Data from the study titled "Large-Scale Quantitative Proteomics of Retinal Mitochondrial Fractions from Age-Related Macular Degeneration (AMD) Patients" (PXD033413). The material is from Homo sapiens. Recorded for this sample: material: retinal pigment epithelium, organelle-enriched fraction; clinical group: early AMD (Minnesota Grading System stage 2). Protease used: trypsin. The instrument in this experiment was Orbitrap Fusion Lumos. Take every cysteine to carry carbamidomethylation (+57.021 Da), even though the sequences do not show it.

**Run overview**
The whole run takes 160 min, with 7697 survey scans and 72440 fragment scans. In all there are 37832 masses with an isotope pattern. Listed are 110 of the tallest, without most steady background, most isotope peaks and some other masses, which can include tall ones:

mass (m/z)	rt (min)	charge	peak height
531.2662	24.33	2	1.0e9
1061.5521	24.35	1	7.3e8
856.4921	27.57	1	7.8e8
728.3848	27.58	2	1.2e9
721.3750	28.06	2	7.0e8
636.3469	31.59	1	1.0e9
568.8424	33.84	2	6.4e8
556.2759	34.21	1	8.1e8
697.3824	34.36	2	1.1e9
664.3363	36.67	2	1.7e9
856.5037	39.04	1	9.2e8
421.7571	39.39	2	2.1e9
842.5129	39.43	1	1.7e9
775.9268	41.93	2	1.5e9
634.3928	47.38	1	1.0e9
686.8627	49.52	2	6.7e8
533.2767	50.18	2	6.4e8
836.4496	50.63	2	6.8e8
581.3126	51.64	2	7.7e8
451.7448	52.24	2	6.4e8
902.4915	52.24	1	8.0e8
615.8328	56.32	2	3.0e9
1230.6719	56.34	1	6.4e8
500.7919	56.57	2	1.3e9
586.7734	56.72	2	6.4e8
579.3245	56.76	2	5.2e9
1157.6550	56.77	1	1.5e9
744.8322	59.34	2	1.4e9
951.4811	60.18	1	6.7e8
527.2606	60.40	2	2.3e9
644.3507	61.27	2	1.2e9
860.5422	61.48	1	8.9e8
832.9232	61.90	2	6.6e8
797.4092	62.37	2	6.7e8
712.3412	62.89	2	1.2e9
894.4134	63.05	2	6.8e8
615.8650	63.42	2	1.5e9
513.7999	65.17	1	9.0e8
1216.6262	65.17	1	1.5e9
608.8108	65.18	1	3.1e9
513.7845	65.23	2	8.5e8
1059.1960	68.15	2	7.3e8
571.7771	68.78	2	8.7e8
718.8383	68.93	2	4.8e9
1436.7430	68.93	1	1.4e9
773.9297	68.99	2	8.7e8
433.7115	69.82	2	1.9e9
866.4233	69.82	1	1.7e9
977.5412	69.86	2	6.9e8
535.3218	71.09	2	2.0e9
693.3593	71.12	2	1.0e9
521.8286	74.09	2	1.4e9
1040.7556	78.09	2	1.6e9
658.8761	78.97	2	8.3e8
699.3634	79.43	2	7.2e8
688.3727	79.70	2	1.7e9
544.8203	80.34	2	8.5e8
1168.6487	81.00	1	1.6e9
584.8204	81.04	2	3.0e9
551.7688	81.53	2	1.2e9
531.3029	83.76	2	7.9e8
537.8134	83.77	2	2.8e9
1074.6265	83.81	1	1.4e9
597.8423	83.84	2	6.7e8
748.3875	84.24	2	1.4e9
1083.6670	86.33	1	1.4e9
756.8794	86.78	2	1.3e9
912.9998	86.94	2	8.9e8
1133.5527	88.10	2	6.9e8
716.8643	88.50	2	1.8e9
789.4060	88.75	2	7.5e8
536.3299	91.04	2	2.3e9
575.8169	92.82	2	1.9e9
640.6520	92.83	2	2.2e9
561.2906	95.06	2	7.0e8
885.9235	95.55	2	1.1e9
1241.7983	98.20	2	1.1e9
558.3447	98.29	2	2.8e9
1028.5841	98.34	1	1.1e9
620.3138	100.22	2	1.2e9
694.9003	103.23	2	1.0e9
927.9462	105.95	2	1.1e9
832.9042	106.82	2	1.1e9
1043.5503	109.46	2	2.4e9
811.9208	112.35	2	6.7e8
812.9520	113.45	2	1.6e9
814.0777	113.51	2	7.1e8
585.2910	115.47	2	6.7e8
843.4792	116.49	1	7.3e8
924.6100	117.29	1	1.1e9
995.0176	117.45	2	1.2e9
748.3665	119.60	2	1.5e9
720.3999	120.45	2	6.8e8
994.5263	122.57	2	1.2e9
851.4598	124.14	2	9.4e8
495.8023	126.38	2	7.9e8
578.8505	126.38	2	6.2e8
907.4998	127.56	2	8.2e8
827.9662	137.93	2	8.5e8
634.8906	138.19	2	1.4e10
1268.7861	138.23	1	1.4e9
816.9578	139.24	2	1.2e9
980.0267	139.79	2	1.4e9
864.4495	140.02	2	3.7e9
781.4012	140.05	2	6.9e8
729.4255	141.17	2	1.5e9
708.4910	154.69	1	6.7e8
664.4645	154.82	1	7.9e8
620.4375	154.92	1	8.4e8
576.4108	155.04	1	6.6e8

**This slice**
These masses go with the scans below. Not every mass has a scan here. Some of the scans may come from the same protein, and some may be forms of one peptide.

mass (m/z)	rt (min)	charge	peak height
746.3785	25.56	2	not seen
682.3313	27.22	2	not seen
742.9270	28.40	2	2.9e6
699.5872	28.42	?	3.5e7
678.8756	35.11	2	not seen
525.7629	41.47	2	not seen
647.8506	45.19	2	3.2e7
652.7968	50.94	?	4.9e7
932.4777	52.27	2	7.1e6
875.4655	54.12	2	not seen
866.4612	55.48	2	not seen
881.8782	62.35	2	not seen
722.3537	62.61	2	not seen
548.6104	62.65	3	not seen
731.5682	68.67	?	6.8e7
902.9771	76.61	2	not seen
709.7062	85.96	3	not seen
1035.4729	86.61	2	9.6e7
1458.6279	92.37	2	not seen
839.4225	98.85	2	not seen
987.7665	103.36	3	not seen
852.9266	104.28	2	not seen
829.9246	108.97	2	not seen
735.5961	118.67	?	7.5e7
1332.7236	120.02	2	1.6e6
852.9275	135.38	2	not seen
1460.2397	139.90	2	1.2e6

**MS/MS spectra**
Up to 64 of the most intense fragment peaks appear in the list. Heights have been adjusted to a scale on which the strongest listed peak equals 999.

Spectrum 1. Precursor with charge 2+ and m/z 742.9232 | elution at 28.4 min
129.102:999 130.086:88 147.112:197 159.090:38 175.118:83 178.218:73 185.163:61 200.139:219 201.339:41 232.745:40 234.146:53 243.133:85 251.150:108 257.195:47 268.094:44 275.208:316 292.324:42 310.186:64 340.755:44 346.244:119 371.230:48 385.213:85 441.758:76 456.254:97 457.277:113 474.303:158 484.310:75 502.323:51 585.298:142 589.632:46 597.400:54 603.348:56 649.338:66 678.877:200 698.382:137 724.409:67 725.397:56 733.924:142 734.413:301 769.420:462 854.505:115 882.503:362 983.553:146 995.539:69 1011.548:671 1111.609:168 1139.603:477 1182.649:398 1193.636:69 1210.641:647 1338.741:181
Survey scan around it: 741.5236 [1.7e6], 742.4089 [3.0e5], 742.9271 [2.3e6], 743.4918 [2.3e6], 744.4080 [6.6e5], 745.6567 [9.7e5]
Putative IDs:
  RVAEELALEQAKK 99%
Protein: MICOS complex subunit MIC19 (CHCHD3, Q9NX63)
Annotated peaks: y1-18 at 129.102, y1-17 at 130.086, y1 at 147.112, AK internal at 200.139, EL internal at 243.133, y2-18 at 257.195, y2 at 275.208, b3-17 at 310.186, y3 at 346.244, b7(2+) at 385.213, b8(2+) at 441.758, b4 at 456.254, y4-17 at 457.277, y4 at 474.303, b5 at 585.298, y5 at 603.348, b6 at 698.382, precursor-18(2+) at 733.924, precursor-17(2+) at 734.413, b7 at 769.420, a8 at 854.505, b8 at 882.503, a9 at 983.553, b9 at 1011.548, a10 at 1111.609, b10 at 1139.603, a11 at 1182.649, b11 at 1210.641, b12 at 1338.741

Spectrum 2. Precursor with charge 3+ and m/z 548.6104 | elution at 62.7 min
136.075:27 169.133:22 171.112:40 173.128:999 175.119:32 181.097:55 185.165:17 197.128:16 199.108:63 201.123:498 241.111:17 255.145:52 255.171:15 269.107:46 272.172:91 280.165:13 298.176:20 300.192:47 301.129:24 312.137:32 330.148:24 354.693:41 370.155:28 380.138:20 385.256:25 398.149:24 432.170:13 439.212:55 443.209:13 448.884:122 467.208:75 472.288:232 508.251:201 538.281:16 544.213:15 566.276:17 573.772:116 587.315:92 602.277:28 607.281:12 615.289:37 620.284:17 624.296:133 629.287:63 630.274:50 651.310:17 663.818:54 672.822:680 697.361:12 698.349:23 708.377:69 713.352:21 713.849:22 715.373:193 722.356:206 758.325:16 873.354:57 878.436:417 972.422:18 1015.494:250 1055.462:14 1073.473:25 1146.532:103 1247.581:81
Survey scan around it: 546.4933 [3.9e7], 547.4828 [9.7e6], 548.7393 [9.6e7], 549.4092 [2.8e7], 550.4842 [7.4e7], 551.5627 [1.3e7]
Putative IDs:
  SIVPTMHYQDSLPR 99%
Protein: Carnitine O-palmitoyltransferase 2, mitochondrial (CPT2, P23786)
Annotated peaks: immonium Y at 136.075, VP-28 internal at 169.133, PT-28 internal at 171.112, a2 at 173.128, y1 at 175.119, PT-18 internal at 181.097, VP internal at 197.128, PT internal at 199.108, b2 at 201.123, MH-28 internal at 241.111, y2-17 at 255.145, MH internal at 269.107, y2 at 272.172, VPT-18 internal at 280.165, VPT internal at 298.176, b3 at 300.192, HY internal at 301.129, PTM-18 internal at 312.137, PTM internal at 330.148, TMH internal at 370.155, y3 at 385.256, MHY internal at 432.170, y11(3+) at 448.884, PTMH internal at 467.208, y4 at 472.288, y8(2+) at 508.251, HYQD internal at 544.213, y9(2+) at 573.772, y5 at 587.315, y10-18(2+) at 615.289, y10(2+) at 624.296, PTMHY internal at 630.274, y11-18(2+) at 663.818, y11(2+) at 672.822, y6-18 at 697.361, y6-17 at 698.349, y12-18(2+) at 713.352, y12-17(2+) at 713.849, y6 at 715.373, y12(2+) at 722.356, PTMHYQ internal at 758.325, y7 at 878.436, y8 at 1015.494, y9 at 1146.532, y10 at 1247.581

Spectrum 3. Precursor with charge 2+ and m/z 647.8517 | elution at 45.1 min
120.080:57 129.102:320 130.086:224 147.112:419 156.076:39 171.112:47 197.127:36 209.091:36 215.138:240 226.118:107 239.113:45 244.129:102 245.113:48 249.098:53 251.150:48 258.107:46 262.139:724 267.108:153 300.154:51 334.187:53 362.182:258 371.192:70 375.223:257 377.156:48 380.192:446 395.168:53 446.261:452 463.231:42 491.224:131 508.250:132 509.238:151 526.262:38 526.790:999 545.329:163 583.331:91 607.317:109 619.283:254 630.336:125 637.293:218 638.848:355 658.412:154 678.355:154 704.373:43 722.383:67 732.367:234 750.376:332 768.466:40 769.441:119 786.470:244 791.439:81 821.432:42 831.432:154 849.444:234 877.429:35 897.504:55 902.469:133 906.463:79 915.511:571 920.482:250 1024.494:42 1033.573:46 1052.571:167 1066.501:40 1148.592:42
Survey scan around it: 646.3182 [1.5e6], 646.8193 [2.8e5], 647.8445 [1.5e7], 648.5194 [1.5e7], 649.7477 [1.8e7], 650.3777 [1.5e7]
Putative IDs:
  ELHEQLVALDK 99%
Protein: Carnitine O-palmitoyltransferase 2, mitochondrial (CPT2, P23786)
Annotated peaks: y1-18 at 129.102, y1-17 at 130.086, y1 at 147.112, VA internal at 171.112, a2 at 215.138, HE-28 internal at 239.113, y2-18 at 244.129, y2-17 at 245.113, HE-18 internal at 249.098, LH internal at 251.150, EQ internal at 258.107, y2 at 262.139, HE internal at 267.108, ALD internal at 300.154, b3-18 at 362.182, EQL internal at 371.192, y3 at 375.223, HEQ-18 internal at 377.156, b3 at 380.192, HEQ internal at 395.168, y4 at 446.261, b4-18 at 491.224, LHEQ internal at 508.250, b4 at 509.238, y9(2+) at 526.790, y5 at 545.329, y10(2+) at 583.331, b5-18 at 619.283, b5 at 637.293, precursor-18(2+) at 638.848, y6 at 658.412, a6 at 722.383, b6-18 at 732.367, b6 at 750.376, y7-18 at 768.466, y7-17 at 769.441, y7 at 786.470, b7-18 at 831.432, b7 at 849.444, y8-18 at 897.504, b8-18 at 902.469, y8 at 915.511, b8 at 920.482, b9 at 1033.573, y9 at 1052.571, b10 at 1148.592

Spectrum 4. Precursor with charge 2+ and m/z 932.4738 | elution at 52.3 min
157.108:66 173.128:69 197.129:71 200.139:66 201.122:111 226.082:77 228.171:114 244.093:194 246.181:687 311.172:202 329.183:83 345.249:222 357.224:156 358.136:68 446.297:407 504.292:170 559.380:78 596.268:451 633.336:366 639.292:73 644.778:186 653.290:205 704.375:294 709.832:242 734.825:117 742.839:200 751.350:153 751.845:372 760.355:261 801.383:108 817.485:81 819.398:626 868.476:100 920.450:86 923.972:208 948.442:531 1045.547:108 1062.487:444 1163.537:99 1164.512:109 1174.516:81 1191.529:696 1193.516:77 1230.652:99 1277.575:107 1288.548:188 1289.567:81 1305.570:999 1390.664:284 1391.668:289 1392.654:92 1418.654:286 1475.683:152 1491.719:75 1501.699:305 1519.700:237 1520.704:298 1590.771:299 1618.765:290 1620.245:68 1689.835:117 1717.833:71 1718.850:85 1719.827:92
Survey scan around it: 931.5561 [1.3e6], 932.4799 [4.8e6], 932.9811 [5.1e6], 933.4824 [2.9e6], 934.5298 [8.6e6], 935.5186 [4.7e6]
Putative IDs:
  RVTFEADENENITVVK 99%
Protein: MICOS complex subunit MIC19 (CHCHD3, Q9NX63)
Annotated peaks: VT-28 internal at 173.128, VT internal at 201.122, EN-18 internal at 226.082, y2-18 at 228.171, EN internal at 244.093, y2 at 246.181, NIT-18 internal at 311.172, NIT internal at 329.183, y3 at 345.249, b3 at 357.224, NEN internal at 358.136, y4 at 446.297, b4 at 504.292, y5 at 559.380, b10(2+) at 596.268, b5 at 633.336, b11-17(2+) at 644.778, b11(2+) at 653.290, b6 at 704.375, b12(2+) at 709.832, b13-18(2+) at 751.350, b13-17(2+) at 751.845, b13(2+) at 760.355, b7-18 at 801.383, b7 at 819.398, a8 at 920.450, b8 at 948.442, y9 at 1045.547, b9 at 1062.487, a10 at 1163.537, b10 at 1191.529, a11 at 1277.575, b11-17 at 1288.548, b11 at 1305.570, a12 at 1390.664, a12 iso1 at 1391.668, b12 at 1418.654, b13-18 at 1501.699, b13 at 1519.700, b13 iso1 at 1520.704, y14-18 at 1590.771, b14 at 1618.765, y15-18 at 1689.835, b15 at 1717.833, b15 iso1 at 1718.850

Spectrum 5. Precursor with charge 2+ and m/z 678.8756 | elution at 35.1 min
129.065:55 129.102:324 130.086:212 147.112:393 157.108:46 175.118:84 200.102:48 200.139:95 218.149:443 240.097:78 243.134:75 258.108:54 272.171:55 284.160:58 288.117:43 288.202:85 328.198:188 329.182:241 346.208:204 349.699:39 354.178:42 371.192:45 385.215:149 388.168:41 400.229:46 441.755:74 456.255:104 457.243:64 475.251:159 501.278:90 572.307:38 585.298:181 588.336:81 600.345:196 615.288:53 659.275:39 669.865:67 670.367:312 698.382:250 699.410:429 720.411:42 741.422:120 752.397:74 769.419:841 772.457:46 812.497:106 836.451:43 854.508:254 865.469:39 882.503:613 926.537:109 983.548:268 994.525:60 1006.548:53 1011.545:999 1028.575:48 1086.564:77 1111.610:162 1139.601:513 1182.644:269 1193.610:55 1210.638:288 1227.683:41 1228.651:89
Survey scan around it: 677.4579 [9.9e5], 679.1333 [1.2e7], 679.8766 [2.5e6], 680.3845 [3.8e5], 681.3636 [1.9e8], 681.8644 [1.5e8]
Relative to scan 1, this peptide measures about 128.10 Da lighter. Recurring here: scan 1's b7, b7(2+), b8, b8(2+), b9, b10, b11 and y1. Moved by the same mass: that scan's y3 to 218.149 (y2 here), y4 to 346.208 (y3 here), y5 to 475.251 (y4 here).
Putative IDs:
  RVAEELALEQAK 99%
Protein: MICOS complex subunit MIC19 (CHCHD3, Q9NX63)
Annotated peaks: y1-18 at 129.102, y1-17 at 130.086, y1 at 147.112, QA internal at 200.102, y2-18 at 200.139, y2 at 218.149, EQ-18 internal at 240.097, EL internal at 243.134, EQ internal at 258.108, y3-18 at 328.198, y3-17 at 329.182, y3 at 346.208, b6(2+) at 349.699, LEQ internal at 371.192, b7(2+) at 385.215, b8(2+) at 441.755, b4 at 456.255, y4-18 at 457.243, y4 at 475.251, b5 at 585.298, y5 at 588.336, precursor-18(2+) at 669.865, precursor-17(2+) at 670.367, b6 at 698.382, a7 at 741.422, b7-17 at 752.397, b7 at 769.419, y7 at 772.457, a8 at 854.508, b8-17 at 865.469, b8 at 882.503, a9 at 983.548, b9-17 at 994.525, b9 at 1011.545, a10 at 1111.610, b10 at 1139.601, y11-18 at 1182.644, b11-17 at 1193.610, b11 at 1210.638

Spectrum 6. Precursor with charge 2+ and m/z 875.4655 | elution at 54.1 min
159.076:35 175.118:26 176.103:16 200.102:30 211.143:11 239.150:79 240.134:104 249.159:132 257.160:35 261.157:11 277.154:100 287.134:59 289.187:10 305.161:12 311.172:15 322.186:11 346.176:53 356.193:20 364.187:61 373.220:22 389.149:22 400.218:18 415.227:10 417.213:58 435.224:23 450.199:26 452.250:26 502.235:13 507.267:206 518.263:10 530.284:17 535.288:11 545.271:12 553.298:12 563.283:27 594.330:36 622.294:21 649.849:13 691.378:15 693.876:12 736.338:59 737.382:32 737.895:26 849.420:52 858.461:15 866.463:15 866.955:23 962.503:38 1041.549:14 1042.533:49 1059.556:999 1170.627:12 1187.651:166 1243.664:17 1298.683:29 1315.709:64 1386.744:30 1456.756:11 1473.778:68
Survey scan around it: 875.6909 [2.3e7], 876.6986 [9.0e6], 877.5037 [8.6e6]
Putative IDs:
  YLSAQKPLLNDGQFR 99%
Protein: Carnitine O-palmitoyltransferase 2, mitochondrial (CPT2, P23786)
Annotated peaks: SA internal at 159.076, y1 at 175.118, AQ internal at 200.102, PL internal at 211.143, a2 at 249.159, QK internal at 257.160, b2 at 277.154, SAQ internal at 287.134, y2-17 at 305.161, y2 at 322.186, b3-18 at 346.176, b3 at 364.187, LSAQ internal at 400.218, SAQK internal at 415.227, b4-18 at 417.213, b4 at 435.224, y4 at 507.267, y9(2+) at 530.284, a5 at 535.288, b5-18 at 545.271, PLLND internal at 553.298, b5 at 563.283, y10(2+) at 594.330, y5 at 622.294, y11-17(2+) at 649.849, b6 at 691.378, y12(2+) at 693.876, y6 at 736.338, y7 at 849.420, precursor-18(2+) at 866.463, precursor-17(2+) at 866.955, y8 at 962.503, y9-18 at 1041.549, y9-17 at 1042.533, y9 at 1059.556, y10-17 at 1170.627, y10 at 1187.651, b11 at 1243.664, y11-17 at 1298.683, y11 at 1315.709, y12 at 1386.744, y13-17 at 1456.756, y13 at 1473.778

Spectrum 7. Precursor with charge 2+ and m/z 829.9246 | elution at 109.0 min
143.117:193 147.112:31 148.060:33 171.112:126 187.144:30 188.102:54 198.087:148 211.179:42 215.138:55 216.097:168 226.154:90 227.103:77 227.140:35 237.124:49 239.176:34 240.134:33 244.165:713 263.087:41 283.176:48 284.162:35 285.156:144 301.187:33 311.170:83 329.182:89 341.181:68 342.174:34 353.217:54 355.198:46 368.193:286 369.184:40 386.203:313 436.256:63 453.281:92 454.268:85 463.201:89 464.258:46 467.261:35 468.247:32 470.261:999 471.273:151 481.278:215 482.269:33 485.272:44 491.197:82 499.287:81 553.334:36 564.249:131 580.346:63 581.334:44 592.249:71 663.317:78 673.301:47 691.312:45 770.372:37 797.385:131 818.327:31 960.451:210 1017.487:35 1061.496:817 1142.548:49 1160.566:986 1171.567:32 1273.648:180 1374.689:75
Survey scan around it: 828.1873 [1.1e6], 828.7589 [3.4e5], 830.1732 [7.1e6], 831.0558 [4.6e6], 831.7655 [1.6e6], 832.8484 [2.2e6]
Putative IDs:
  GINTLVTYD[Dehydrated]MVPEPK 85%
Protein: Cytochrome c oxidase subunit 5A, mitochondrial (COX5A, P20674)
Annotated peaks: a2 at 143.117, y1 at 147.112, b2 at 171.112, TL-28 internal at 187.144, NT-28 internal at 188.102, NT-18 internal at 198.087, TL internal at 215.138, NT internal at 216.097, y2-18 at 226.154, PE internal at 227.103, y2-17 at 227.140, y2 at 244.165, b3 at 285.156, INT-18 internal at 311.170, INT internal at 329.182, y3-18 at 355.198, b4-18 at 368.193, b4 at 386.203, y4 at 470.261, b5-18 at 481.278, YD[Dehydrated]MV internal at 491.197, b5 at 499.287, b6-18 at 580.346, b6-17 at 581.334, y7 at 797.385, y8 at 960.451, y9 at 1061.496, y10-18 at 1142.548, y10 at 1160.566, y11 at 1273.648, y12 at 1374.689

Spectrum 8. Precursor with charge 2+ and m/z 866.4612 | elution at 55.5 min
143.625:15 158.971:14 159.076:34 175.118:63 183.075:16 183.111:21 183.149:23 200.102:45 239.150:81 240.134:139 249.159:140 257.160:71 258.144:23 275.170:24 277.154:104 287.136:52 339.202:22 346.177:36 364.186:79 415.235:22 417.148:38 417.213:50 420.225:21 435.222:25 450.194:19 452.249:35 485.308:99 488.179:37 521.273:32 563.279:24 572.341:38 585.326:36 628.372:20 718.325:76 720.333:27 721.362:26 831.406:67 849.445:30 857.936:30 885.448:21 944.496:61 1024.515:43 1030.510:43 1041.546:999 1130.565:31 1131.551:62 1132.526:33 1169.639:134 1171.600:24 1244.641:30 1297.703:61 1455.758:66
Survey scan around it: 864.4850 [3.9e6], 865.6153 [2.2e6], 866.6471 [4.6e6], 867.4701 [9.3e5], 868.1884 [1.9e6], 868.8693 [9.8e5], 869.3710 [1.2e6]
Relative to scan 6, the neutral mass is about 18.01 Da lighter. Recurring here: scan 6's b2, b3, b4, b5 and y1. Moved by the same mass, divided by the ion's charge: scan 6's y6 to 718.325, y7 to 831.406, y8 to 944.496, y9 to 1041.546, y9(2+) to 521.273.
Putative IDs:
  YLSAQKPLLND[Dehydrated]GQFR 85%
Protein: Carnitine O-palmitoyltransferase 2, mitochondrial (CPT2, P23786)
Annotated peaks: SA internal at 159.076, y1 at 175.118, AQ internal at 200.102, a2 at 249.159, QK internal at 257.160, b2 at 277.154, SAQ internal at 287.136, b3-18 at 346.177, b3 at 364.186, b4-18 at 417.213, b4 at 435.222, y9(2+) at 521.273, b5 at 563.279, y10(2+) at 585.326, y6 at 718.325, y7 at 831.406, precursor-17(2+) at 857.936, y8 at 944.496, y9-17 at 1024.515, y9 at 1041.546, y10 at 1169.639, y11 at 1297.703, y13 at 1455.758

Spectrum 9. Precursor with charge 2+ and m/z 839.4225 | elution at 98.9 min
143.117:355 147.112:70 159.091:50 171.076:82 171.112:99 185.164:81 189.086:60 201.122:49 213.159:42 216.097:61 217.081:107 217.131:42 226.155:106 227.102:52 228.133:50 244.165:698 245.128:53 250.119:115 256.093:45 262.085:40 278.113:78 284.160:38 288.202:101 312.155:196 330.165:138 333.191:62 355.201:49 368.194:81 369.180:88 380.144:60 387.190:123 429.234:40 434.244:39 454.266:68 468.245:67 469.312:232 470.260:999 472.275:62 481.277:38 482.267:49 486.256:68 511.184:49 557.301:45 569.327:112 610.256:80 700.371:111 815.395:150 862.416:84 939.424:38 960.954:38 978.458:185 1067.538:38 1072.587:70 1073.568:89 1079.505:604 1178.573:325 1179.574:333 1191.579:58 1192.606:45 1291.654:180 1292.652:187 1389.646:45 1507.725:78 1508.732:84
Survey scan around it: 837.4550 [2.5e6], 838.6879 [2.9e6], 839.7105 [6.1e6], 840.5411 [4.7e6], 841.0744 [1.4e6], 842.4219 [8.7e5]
Relative to scan 7, the neutral mass is about 19.00 Da heavier. The peaks in common include that scan's b2, y1, y2 and y4.
Putative IDs:
  GIN[Deamidated]TLVTYDMVPEPK 98%
Protein: Cytochrome c oxidase subunit 5A, mitochondrial (COX5A, P20674)
Annotated peaks: a2 at 143.117, y1 at 147.112, b2 at 171.112, LV-28 internal at 185.164, N[Deamidated]T-28 internal at 189.086, VT internal at 201.122, LV internal at 213.159, N[Deamidated]T internal at 217.081, y2-18 at 226.155, PE internal at 227.102, y2 at 244.165, IN[Deamidated]T-18 internal at 312.155, IN[Deamidated]T internal at 330.165, b4-18 at 369.180, TYD internal at 380.144, b4 at 387.190, N[Deamidated]TLV internal at 429.234, y4 at 470.260, TYDM internal at 511.184, y5 at 569.327, y6 at 700.371, y7 at 815.395, y9 at 1079.505, y10 at 1178.573, y10 iso1 at 1179.574, y11 at 1291.654, y11 iso1 at 1292.652, y13 at 1507.725, y13 iso1 at 1508.732

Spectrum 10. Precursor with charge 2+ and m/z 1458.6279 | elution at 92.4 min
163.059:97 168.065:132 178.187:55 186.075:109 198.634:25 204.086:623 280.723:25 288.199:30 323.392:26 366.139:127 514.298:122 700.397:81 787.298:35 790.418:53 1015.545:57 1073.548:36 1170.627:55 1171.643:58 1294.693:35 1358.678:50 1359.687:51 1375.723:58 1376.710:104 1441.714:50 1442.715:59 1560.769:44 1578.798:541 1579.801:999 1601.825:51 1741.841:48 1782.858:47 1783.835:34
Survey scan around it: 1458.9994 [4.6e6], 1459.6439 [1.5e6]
Putative IDs:
  FN[Glycan:HexNAc2Hex7]VSLDSVPELR 90%
Protein: N-acylethanolamine-hydrolyzing acid amidase (NAAA, Q02083)
Annotated peaks: oxonium HexNAc-2H2O at 168.065, oxonium HexNAc-H2O at 186.075, oxonium HexNAc at 204.086, y2 at 288.199, oxonium HexHexNAc at 366.139, y4 at 514.298, y6 at 700.397, y9 at 1015.545, Y0 at 1375.723, Y1 at 1578.798, Y1 iso1 at 1579.801

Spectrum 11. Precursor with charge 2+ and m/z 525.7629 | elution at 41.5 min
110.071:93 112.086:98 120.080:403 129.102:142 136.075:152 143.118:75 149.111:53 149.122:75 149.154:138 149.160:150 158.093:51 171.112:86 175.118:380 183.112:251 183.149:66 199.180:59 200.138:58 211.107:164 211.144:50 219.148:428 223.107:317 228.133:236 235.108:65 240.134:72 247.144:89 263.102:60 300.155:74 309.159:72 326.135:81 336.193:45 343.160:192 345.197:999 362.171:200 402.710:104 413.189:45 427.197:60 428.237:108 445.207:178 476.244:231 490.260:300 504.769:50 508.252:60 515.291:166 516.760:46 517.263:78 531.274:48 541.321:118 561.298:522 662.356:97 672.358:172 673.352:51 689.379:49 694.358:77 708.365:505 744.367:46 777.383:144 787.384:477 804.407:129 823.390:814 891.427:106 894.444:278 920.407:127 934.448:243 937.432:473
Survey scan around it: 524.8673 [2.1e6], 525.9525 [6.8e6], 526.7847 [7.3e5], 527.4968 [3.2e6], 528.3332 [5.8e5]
Putative IDs:
  LNDFAS[Formyl]TVR 65%
  LNDFAST[Formyl]VR 25%
Too few site-determining ions to place the modification firmly.
Protein: Cytochrome c oxidase subunit 5A, mitochondrial (COX5A, P20674)
Annotated peaks (first sequence): immonium R-17 at 112.086, immonium F at 120.080, y1-17 at 158.093, y1 at 175.118, a2 at 200.138, b2-17 at 211.107, b2 at 228.133, b3-17 at 326.135, b3 at 343.160, y4 at 490.260, precursor-18(2+) at 516.760, y5 at 561.298, y6 at 708.365, y7 at 823.390, y8-17 at 920.407, y8 at 937.432

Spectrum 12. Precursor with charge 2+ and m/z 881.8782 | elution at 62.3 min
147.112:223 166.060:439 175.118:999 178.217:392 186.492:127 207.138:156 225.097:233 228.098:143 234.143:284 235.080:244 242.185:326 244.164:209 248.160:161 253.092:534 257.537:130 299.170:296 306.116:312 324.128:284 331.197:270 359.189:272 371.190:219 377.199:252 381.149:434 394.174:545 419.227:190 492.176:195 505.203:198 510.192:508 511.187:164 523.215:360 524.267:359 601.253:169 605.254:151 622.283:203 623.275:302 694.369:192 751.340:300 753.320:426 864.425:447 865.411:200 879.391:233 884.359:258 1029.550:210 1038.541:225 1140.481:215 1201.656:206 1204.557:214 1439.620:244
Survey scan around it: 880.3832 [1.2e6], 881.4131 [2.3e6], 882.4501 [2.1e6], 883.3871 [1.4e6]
Putative IDs:
  [Formyl]-HSAGELQQMMVECSK 80%
  HS[Formyl]AGELQQMMVECSK 5%
Too few site-determining ions to place the modification firmly.
Protein: Carnitine O-palmitoyltransferase 2, mitochondrial (CPT2, P23786)
Annotated peaks (first sequence): y1 at 147.112, b1 at 166.060, a2 at 225.097, y2 at 234.143, b2-18 at 235.080, b2 at 253.092, b3-18 at 306.116, b3 at 324.128, ELQ internal at 371.190, b4 at 381.149, y3 at 394.174, b5-18 at 492.176, y4-18 at 505.203, b5 at 510.192, y4 at 523.215, y5-17 at 605.254, y5 at 622.283, b6 at 623.275, b7 at 751.340, y6 at 753.320, b8 at 879.391, y7 at 884.359, y9 at 1140.481, y12 at 1439.620

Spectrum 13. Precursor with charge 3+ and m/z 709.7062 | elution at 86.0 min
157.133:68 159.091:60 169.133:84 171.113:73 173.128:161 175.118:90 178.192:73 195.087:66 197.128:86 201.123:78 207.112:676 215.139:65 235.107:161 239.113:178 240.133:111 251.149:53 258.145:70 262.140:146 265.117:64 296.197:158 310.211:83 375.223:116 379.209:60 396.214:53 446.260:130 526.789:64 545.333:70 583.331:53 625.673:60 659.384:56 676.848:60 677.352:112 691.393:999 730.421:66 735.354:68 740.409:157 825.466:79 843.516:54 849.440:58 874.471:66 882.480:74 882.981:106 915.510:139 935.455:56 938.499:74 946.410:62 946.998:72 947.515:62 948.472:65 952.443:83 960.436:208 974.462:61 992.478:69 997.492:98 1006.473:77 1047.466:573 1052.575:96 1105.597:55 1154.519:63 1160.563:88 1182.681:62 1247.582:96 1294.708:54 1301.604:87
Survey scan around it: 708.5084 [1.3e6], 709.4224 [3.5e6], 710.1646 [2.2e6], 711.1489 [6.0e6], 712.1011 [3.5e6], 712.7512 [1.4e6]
Compared with scan 3, the neutral mass is about 832.41 Da heavier. The peaks in common include that scan's y2, y3, y4, y5, y8, y9, y9(2+) and y10(2+).
Putative IDs:
  SFENGIGKELHEQLVALDK 99%
Protein: Carnitine O-palmitoyltransferase 2, mitochondrial (CPT2, P23786)
Annotated peaks: a2 at 207.112, b2 at 235.107, y2 at 262.140, y3 at 375.223, y4 at 446.260, y9(2+) at 526.789, y5 at 545.333, y10(2+) at 583.331, b13(2+) at 735.354, y13(2+) at 740.409, y15(2+) at 825.466, y16(2+) at 882.480, y16(2+) iso1 at 882.981, y8 at 915.510, y17-17(2+) at 938.499, y17(2+) at 946.998, y9 at 1052.575, y11 at 1294.708

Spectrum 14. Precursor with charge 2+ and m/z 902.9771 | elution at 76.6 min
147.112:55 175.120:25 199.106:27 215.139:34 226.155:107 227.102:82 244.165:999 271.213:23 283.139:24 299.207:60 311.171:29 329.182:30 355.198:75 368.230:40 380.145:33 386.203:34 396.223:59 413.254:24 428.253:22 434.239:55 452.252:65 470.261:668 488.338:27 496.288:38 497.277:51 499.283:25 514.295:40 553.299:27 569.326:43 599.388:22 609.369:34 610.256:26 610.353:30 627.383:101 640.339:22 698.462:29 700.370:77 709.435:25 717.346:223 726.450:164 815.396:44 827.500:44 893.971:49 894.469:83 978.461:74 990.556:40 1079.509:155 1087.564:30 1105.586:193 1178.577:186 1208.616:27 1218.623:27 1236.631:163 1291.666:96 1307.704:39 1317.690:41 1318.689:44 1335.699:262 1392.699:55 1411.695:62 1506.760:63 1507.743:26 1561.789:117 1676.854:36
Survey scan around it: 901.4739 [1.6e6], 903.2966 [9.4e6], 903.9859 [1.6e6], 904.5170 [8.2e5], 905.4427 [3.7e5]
Compared with scan 9, this peptide measures about 127.11 Da heavier. Recurring here: scan 9's y2, y4, y5, y6, y7, y9, y10 and y11. Moved by the same mass: scan 9's b4 to 514.295 (b5 here).
Putative IDs:
  KGINTLVTYDMVPEPK 99%
Protein: Cytochrome c oxidase subunit 5A, mitochondrial (COX5A, P20674)
Annotated peaks: y1 at 147.112, PE-28 internal at 199.106, TL internal at 215.139, y2-18 at 226.155, PE internal at 227.102, y2 at 244.165, a3 at 271.213, b3 at 299.207, INT-18 internal at 311.171, INT internal at 329.182, y3-18 at 355.198, TYD internal at 380.145, GINT internal at 386.203, b4-17 at 396.223, b4 at 413.254, NTLV internal at 428.253, y4-18 at 452.252, y4 at 470.261, b5-18 at 496.288, b5-17 at 497.277, b5 at 514.295, b10(2+) at 553.299, y5 at 569.326, a6 at 599.388, b6-18 at 609.369, b6-17 at 610.353, b6 at 627.383, y6 at 700.370, b7 at 726.450, y7 at 815.396, b8 at 827.500, precursor-18(2+) at 893.971, precursor-17(2+) at 894.469, y8 at 978.461, b9 at 990.556, y9 at 1079.509, b10 at 1105.586, y10 at 1178.577, b11-18 at 1218.623, b11 at 1236.631, y11 at 1291.666, a12 at 1307.704, b12-18 at 1317.690, b12-18 iso1 at 1318.689, b12 at 1335.699, y12 at 1392.699, y13 at 1506.760, b14 at 1561.789, y15 at 1676.854

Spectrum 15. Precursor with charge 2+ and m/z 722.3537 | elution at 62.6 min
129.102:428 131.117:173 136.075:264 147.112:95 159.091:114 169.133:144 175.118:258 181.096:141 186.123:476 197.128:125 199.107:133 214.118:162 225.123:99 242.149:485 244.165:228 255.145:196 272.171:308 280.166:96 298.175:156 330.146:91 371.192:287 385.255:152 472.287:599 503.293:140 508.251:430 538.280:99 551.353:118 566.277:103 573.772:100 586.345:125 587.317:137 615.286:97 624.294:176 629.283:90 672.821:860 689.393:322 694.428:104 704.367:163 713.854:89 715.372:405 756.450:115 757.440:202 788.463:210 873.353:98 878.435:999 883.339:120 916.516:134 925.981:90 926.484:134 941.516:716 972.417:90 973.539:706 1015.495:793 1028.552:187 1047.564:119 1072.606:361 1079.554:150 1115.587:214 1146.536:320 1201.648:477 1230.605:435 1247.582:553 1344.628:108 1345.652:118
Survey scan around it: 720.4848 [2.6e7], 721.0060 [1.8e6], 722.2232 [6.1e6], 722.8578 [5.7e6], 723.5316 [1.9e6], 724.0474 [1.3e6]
Compared with scan 2, this peptide measures about 200.12 Da lighter. Recurring here: scan 2's y7, y8, y8(2+), y9, y9(2+), y10, y10(2+) and y11(2+).
Putative IDs:
  VPTMHYQDSLPR 99%
Protein: Carnitine O-palmitoyltransferase 2, mitochondrial (CPT2, P23786)
Annotated peaks: immonium Y at 136.075, a2 at 169.133, y1 at 175.118, PT-18 internal at 181.096, b2 at 197.128, PT internal at 199.107, y2-17 at 255.145, y2 at 272.171, b3-18 at 280.166, b3 at 298.175, PTM internal at 330.146, y3 at 385.255, y4 at 472.287, y8(2+) at 508.251, a5 at 538.280, b5 at 566.277, y9(2+) at 573.772, y5 at 587.317, y10-18(2+) at 615.286, y10(2+) at 624.294, y11(2+) at 672.821, y6 at 715.372, y7 at 878.435, b8 at 972.417, y8 at 1015.495, y9 at 1146.536, y10 at 1247.582, y11 at 1344.628

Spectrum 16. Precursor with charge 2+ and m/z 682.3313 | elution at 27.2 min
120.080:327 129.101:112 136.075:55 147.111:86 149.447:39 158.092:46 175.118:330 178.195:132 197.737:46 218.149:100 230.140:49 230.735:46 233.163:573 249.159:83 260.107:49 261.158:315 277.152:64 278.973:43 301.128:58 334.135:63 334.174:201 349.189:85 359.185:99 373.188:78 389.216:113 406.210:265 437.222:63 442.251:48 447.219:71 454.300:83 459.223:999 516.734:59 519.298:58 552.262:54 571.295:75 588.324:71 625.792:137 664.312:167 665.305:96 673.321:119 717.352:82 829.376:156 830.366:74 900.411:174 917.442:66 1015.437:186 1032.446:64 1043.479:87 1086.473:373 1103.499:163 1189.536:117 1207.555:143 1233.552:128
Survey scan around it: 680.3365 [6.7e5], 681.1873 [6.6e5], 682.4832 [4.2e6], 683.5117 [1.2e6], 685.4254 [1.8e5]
Putative IDs:
  LFADAEEEQRR 99%
Protein: Vesicle-fusing ATPase (NSF, P46459)
Annotated peaks: immonium F at 120.080, y1-17 at 158.092, y1 at 175.118, a2 at 233.163, b2 at 261.158, FAD internal at 334.135, y5(2+) at 359.185, y3-17 at 442.251, b4 at 447.219, y7(2+) at 459.223, y8(2+) at 516.734, y9(2+) at 552.262, y4-17 at 571.295, y4 at 588.324, y10(2+) at 625.792, precursor-18(2+) at 673.321, y5 at 717.352, y6-17 at 829.376, y7-17 at 900.411, y7 at 917.442, b9-18 at 1015.437, y8 at 1032.446, y9-17 at 1086.473, y9 at 1103.499, b10 at 1189.536, y10-17 at 1233.552

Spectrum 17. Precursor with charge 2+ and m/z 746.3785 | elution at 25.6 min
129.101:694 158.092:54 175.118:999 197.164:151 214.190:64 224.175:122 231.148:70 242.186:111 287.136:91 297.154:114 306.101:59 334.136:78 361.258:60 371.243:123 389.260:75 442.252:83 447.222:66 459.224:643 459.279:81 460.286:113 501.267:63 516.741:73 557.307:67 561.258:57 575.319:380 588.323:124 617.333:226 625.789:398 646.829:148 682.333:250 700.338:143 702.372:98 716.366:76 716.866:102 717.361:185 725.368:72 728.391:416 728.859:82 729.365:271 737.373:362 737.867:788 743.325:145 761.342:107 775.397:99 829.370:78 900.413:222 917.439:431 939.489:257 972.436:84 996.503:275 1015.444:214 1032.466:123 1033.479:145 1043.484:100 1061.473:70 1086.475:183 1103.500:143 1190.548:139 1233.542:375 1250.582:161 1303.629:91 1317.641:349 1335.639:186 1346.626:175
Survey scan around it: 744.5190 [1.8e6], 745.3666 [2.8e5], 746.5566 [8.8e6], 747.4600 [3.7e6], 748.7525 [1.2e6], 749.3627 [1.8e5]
Compared with scan 16, this peptide measures about 128.09 Da heavier. Recurring here: scan 16's y4, y5, y7, y7(2+), y8, y8(2+), y9 and y10(2+). Moved by the same mass: scan 16's b2 to 389.260 (b3 here), b4 to 575.319 (b5 here), b10 to 1317.641 (b11 here).
Putative IDs:
  KLFADAEEEQRR 99%
Protein: Vesicle-fusing ATPase (NSF, P46459)
Annotated peaks: y1-17 at 158.092, y1 at 175.118, a2 at 214.190, b2-18 at 224.175, b2 at 242.186, FAD internal at 334.136, a3 at 361.258, b3-18 at 371.243, b3 at 389.260, y3-17 at 442.252, LFAD internal at 447.222, y7(2+) at 459.224, y3 at 459.279, b4 at 460.286, y8(2+) at 516.741, b5-18 at 557.307, b5 at 575.319, y4 at 588.323, y10(2+) at 625.789, y11(2+) at 682.333, y5-17 at 700.338, y5 at 717.361, precursor-18(2+) at 737.373, precursor-17(2+) at 737.867, b7 at 775.397, y6-17 at 829.370, y7-17 at 900.413, y7 at 917.439, y8-17 at 1015.444, y8 at 1032.466, b9 at 1033.479, y9-17 at 1086.475, y9 at 1103.500, y10-17 at 1233.542, y10 at 1250.582, b11 at 1317.641, y11-17 at 1346.626

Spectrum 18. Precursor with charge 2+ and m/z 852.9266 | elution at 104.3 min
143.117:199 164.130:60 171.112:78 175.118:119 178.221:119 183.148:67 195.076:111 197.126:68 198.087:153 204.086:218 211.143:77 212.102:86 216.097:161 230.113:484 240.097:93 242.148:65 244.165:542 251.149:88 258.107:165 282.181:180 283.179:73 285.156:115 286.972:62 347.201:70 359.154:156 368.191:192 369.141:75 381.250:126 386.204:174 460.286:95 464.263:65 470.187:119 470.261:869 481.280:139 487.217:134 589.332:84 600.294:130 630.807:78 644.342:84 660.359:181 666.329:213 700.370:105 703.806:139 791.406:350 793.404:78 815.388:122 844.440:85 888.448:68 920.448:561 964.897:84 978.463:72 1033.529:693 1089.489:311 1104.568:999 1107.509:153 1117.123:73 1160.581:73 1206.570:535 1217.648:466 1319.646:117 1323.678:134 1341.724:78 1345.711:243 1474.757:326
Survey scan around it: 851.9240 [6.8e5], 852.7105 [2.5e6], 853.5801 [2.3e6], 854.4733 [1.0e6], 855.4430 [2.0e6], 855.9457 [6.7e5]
Relative to scan 9, this peptide measures about 27.01 Da heavier. The peaks in common include scan 9's b2, y2, y4, y6 and y7.
Putative IDs:
  GINTLVT[Formyl]YDMVPEPK 90%
Protein: Cytochrome c oxidase subunit 5A, mitochondrial (COX5A, P20674)
Annotated peaks: a2 at 143.117, b2 at 171.112, y2 at 244.165, b3 at 285.156, b4-18 at 368.191, b4 at 386.204, y4 at 470.261, b5-18 at 481.280, y6 at 700.370, y7 at 815.388, y8 at 978.463, y9-18 at 1089.489, y9 at 1107.509, y10 at 1206.570, y11 at 1319.646
Looks chimeric with: TQEQLALEMAELTAR (2+, m/z 852.44): y1 at 175.118, b2 at 230.113, y3 at 347.201, b3 at 359.154, y4 at 460.286, b4 at 487.217, y5 at 589.332, b5 at 600.294, y7 at 791.406, y8 at 920.448, y9 at 1033.529, y10 at 1104.568, y11 at 1217.648, y12 at 1345.711, y13 at 1474.757

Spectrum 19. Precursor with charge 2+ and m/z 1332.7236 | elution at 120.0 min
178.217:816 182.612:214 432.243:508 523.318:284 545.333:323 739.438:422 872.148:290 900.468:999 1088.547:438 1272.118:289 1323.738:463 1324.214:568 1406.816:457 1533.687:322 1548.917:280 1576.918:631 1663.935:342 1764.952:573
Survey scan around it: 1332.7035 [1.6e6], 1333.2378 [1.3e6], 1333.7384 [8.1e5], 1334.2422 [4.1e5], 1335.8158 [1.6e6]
Putative IDs:
  VIQELRPTLNELGISTPEELGLDK 90%
Protein: Cytochrome c oxidase subunit 5A, mitochondrial (COX5A, P20674)
Annotated peaks: y4 at 432.243, y5 at 545.333, b6 at 739.438, y8 at 900.468, y10 at 1088.547, precursor-18(2+) at 1323.738, precursor-17(2+) at 1324.214, b12 at 1406.816, a14 at 1548.917, b14 at 1576.918, b15 at 1663.935, b16 at 1764.952

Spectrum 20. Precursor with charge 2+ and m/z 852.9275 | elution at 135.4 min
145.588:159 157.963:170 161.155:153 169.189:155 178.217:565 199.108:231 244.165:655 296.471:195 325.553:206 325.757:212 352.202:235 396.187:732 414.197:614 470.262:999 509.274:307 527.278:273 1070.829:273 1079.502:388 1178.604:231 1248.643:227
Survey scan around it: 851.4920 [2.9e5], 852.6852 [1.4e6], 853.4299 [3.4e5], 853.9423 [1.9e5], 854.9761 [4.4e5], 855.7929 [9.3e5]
Putative IDs:
  [Formyl]-GINTLVTYDMVPEPK 35%
Protein: Cytochrome c oxidase subunit 5A, mitochondrial (COX5A, P20674), if the peptide is right
Annotated peaks: b2 at 199.108, y2 at 244.165, b4-18 at 396.187, b4 at 414.197, y4 at 470.262, b5-18 at 509.274, b5 at 527.278, y9 at 1079.502

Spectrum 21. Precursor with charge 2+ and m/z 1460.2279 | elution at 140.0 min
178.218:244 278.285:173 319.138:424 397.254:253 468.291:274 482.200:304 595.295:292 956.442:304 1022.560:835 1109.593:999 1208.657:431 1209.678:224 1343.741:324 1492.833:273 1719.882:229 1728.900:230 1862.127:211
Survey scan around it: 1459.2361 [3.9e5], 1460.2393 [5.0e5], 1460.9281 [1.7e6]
Putative IDs:
  GNFYIFDVLDQDGNIVSPSEIQAHLK 90%
Protein: Carnitine O-palmitoyltransferase 2, mitochondrial (CPT2, P23786)
Annotated peaks: b3 at 319.138, y3 at 397.254, y4 at 468.291, b4 at 482.200, b8 at 956.442, y9 at 1022.560, y10 at 1109.593, y11 at 1208.657

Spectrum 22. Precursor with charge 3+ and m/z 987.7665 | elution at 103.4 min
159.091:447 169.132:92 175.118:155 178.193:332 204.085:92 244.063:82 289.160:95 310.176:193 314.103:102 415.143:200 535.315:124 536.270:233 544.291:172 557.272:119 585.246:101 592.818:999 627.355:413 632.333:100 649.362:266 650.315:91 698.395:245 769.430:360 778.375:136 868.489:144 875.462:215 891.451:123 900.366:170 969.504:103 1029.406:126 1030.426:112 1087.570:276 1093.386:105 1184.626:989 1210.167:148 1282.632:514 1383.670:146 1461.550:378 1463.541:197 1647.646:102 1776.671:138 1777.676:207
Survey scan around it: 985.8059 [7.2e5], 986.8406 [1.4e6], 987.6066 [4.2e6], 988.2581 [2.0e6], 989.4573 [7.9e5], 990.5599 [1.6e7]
Putative IDs: no peptide assigned
Some peaks fit a peptide that may have been co-isolated: KPEDWDEEMDGEWEPPVIQNPEYK (3+, m/z 987.43): y2 at 310.176, y4 at 536.270, y5 at 650.315, y6 at 778.375, y7 at 891.451, y10 at 1184.626, b12 at 1461.550, b14 at 1776.671

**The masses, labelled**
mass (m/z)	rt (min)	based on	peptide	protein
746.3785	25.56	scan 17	KLFADAEEEQRR	NSF
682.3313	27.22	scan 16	LFADAEEEQRR	NSF
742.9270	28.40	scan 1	RVAEELALEQAKK	CHCHD3
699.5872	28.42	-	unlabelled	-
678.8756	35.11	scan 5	RVAEELALEQAK	CHCHD3
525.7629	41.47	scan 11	LNDFAS[Formyl]TVR (site uncertain)	COX5A
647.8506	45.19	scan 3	ELHEQLVALDK	CPT2
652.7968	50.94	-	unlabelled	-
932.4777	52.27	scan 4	RVTFEADENENITVVK	CHCHD3
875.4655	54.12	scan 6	YLSAQKPLLNDGQFR	CPT2
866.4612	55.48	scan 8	YLSAQKPLLND[Dehydrated]GQFR	CPT2
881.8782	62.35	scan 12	[Formyl]-HSAGELQQMMVECSK (site uncertain)	CPT2
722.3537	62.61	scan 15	VPTMHYQDSLPR	CPT2
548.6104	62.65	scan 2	SIVPTMHYQDSLPR	CPT2
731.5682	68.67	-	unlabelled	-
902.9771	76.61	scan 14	KGINTLVTYDMVPEPK	COX5A
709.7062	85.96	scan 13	SFENGIGKELHEQLVALDK	CPT2
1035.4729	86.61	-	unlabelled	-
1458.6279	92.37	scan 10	FN[Glycan:HexNAc2Hex7]VSLDSVPELR	NAAA
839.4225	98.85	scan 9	GIN[Deamidated]TLVTYDMVPEPK	COX5A
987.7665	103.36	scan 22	unlabelled	-
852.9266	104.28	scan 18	GINTLVT[Formyl]YDMVPEPK	COX5A
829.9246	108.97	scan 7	GINTLVTYD[Dehydrated]MVPEPK	COX5A
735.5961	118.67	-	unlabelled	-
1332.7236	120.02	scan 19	VIQELRPTLNELGISTPEELGLDK	COX5A
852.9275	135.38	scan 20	[Formyl]-GINTLVTYDMVPEPK (only a guess)	COX5A, if the peptide is right
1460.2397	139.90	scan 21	GNFYIFDVLDQDGNIVSPSEIQAHLK	CPT2

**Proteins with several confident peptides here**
- Scans 1, 4 and 5: 3 peptides of MICOS complex subunit MIC19 (CHCHD3, Q9NX63). These scans cover residues 9-24 and 65-77 of its 227 residues.
- Scans 2, 3, 6, 8, 12, 13, 15 and 21: 7 peptides of Carnitine O-palmitoyltransferase 2, mitochondrial (CPT2, P23786). These scans cover residues 38-51, 64-78, 86-104, 249-274 and 523-537 of its 658 residues.
- Scans 7, 9, 11, 14, 18 and 19: 4 peptides of Cytochrome c oxidase subunit 5A, mitochondrial (COX5A, P20674). These scans cover residues 72-87, 99-107 and 126-149 of its 150 residues. Scan 20 may belong here too.
- Scans 16 and 17: 2 peptides of Vesicle-fusing ATPase (NSF, P46459). These scans cover residues 304-315 of its 744 residues.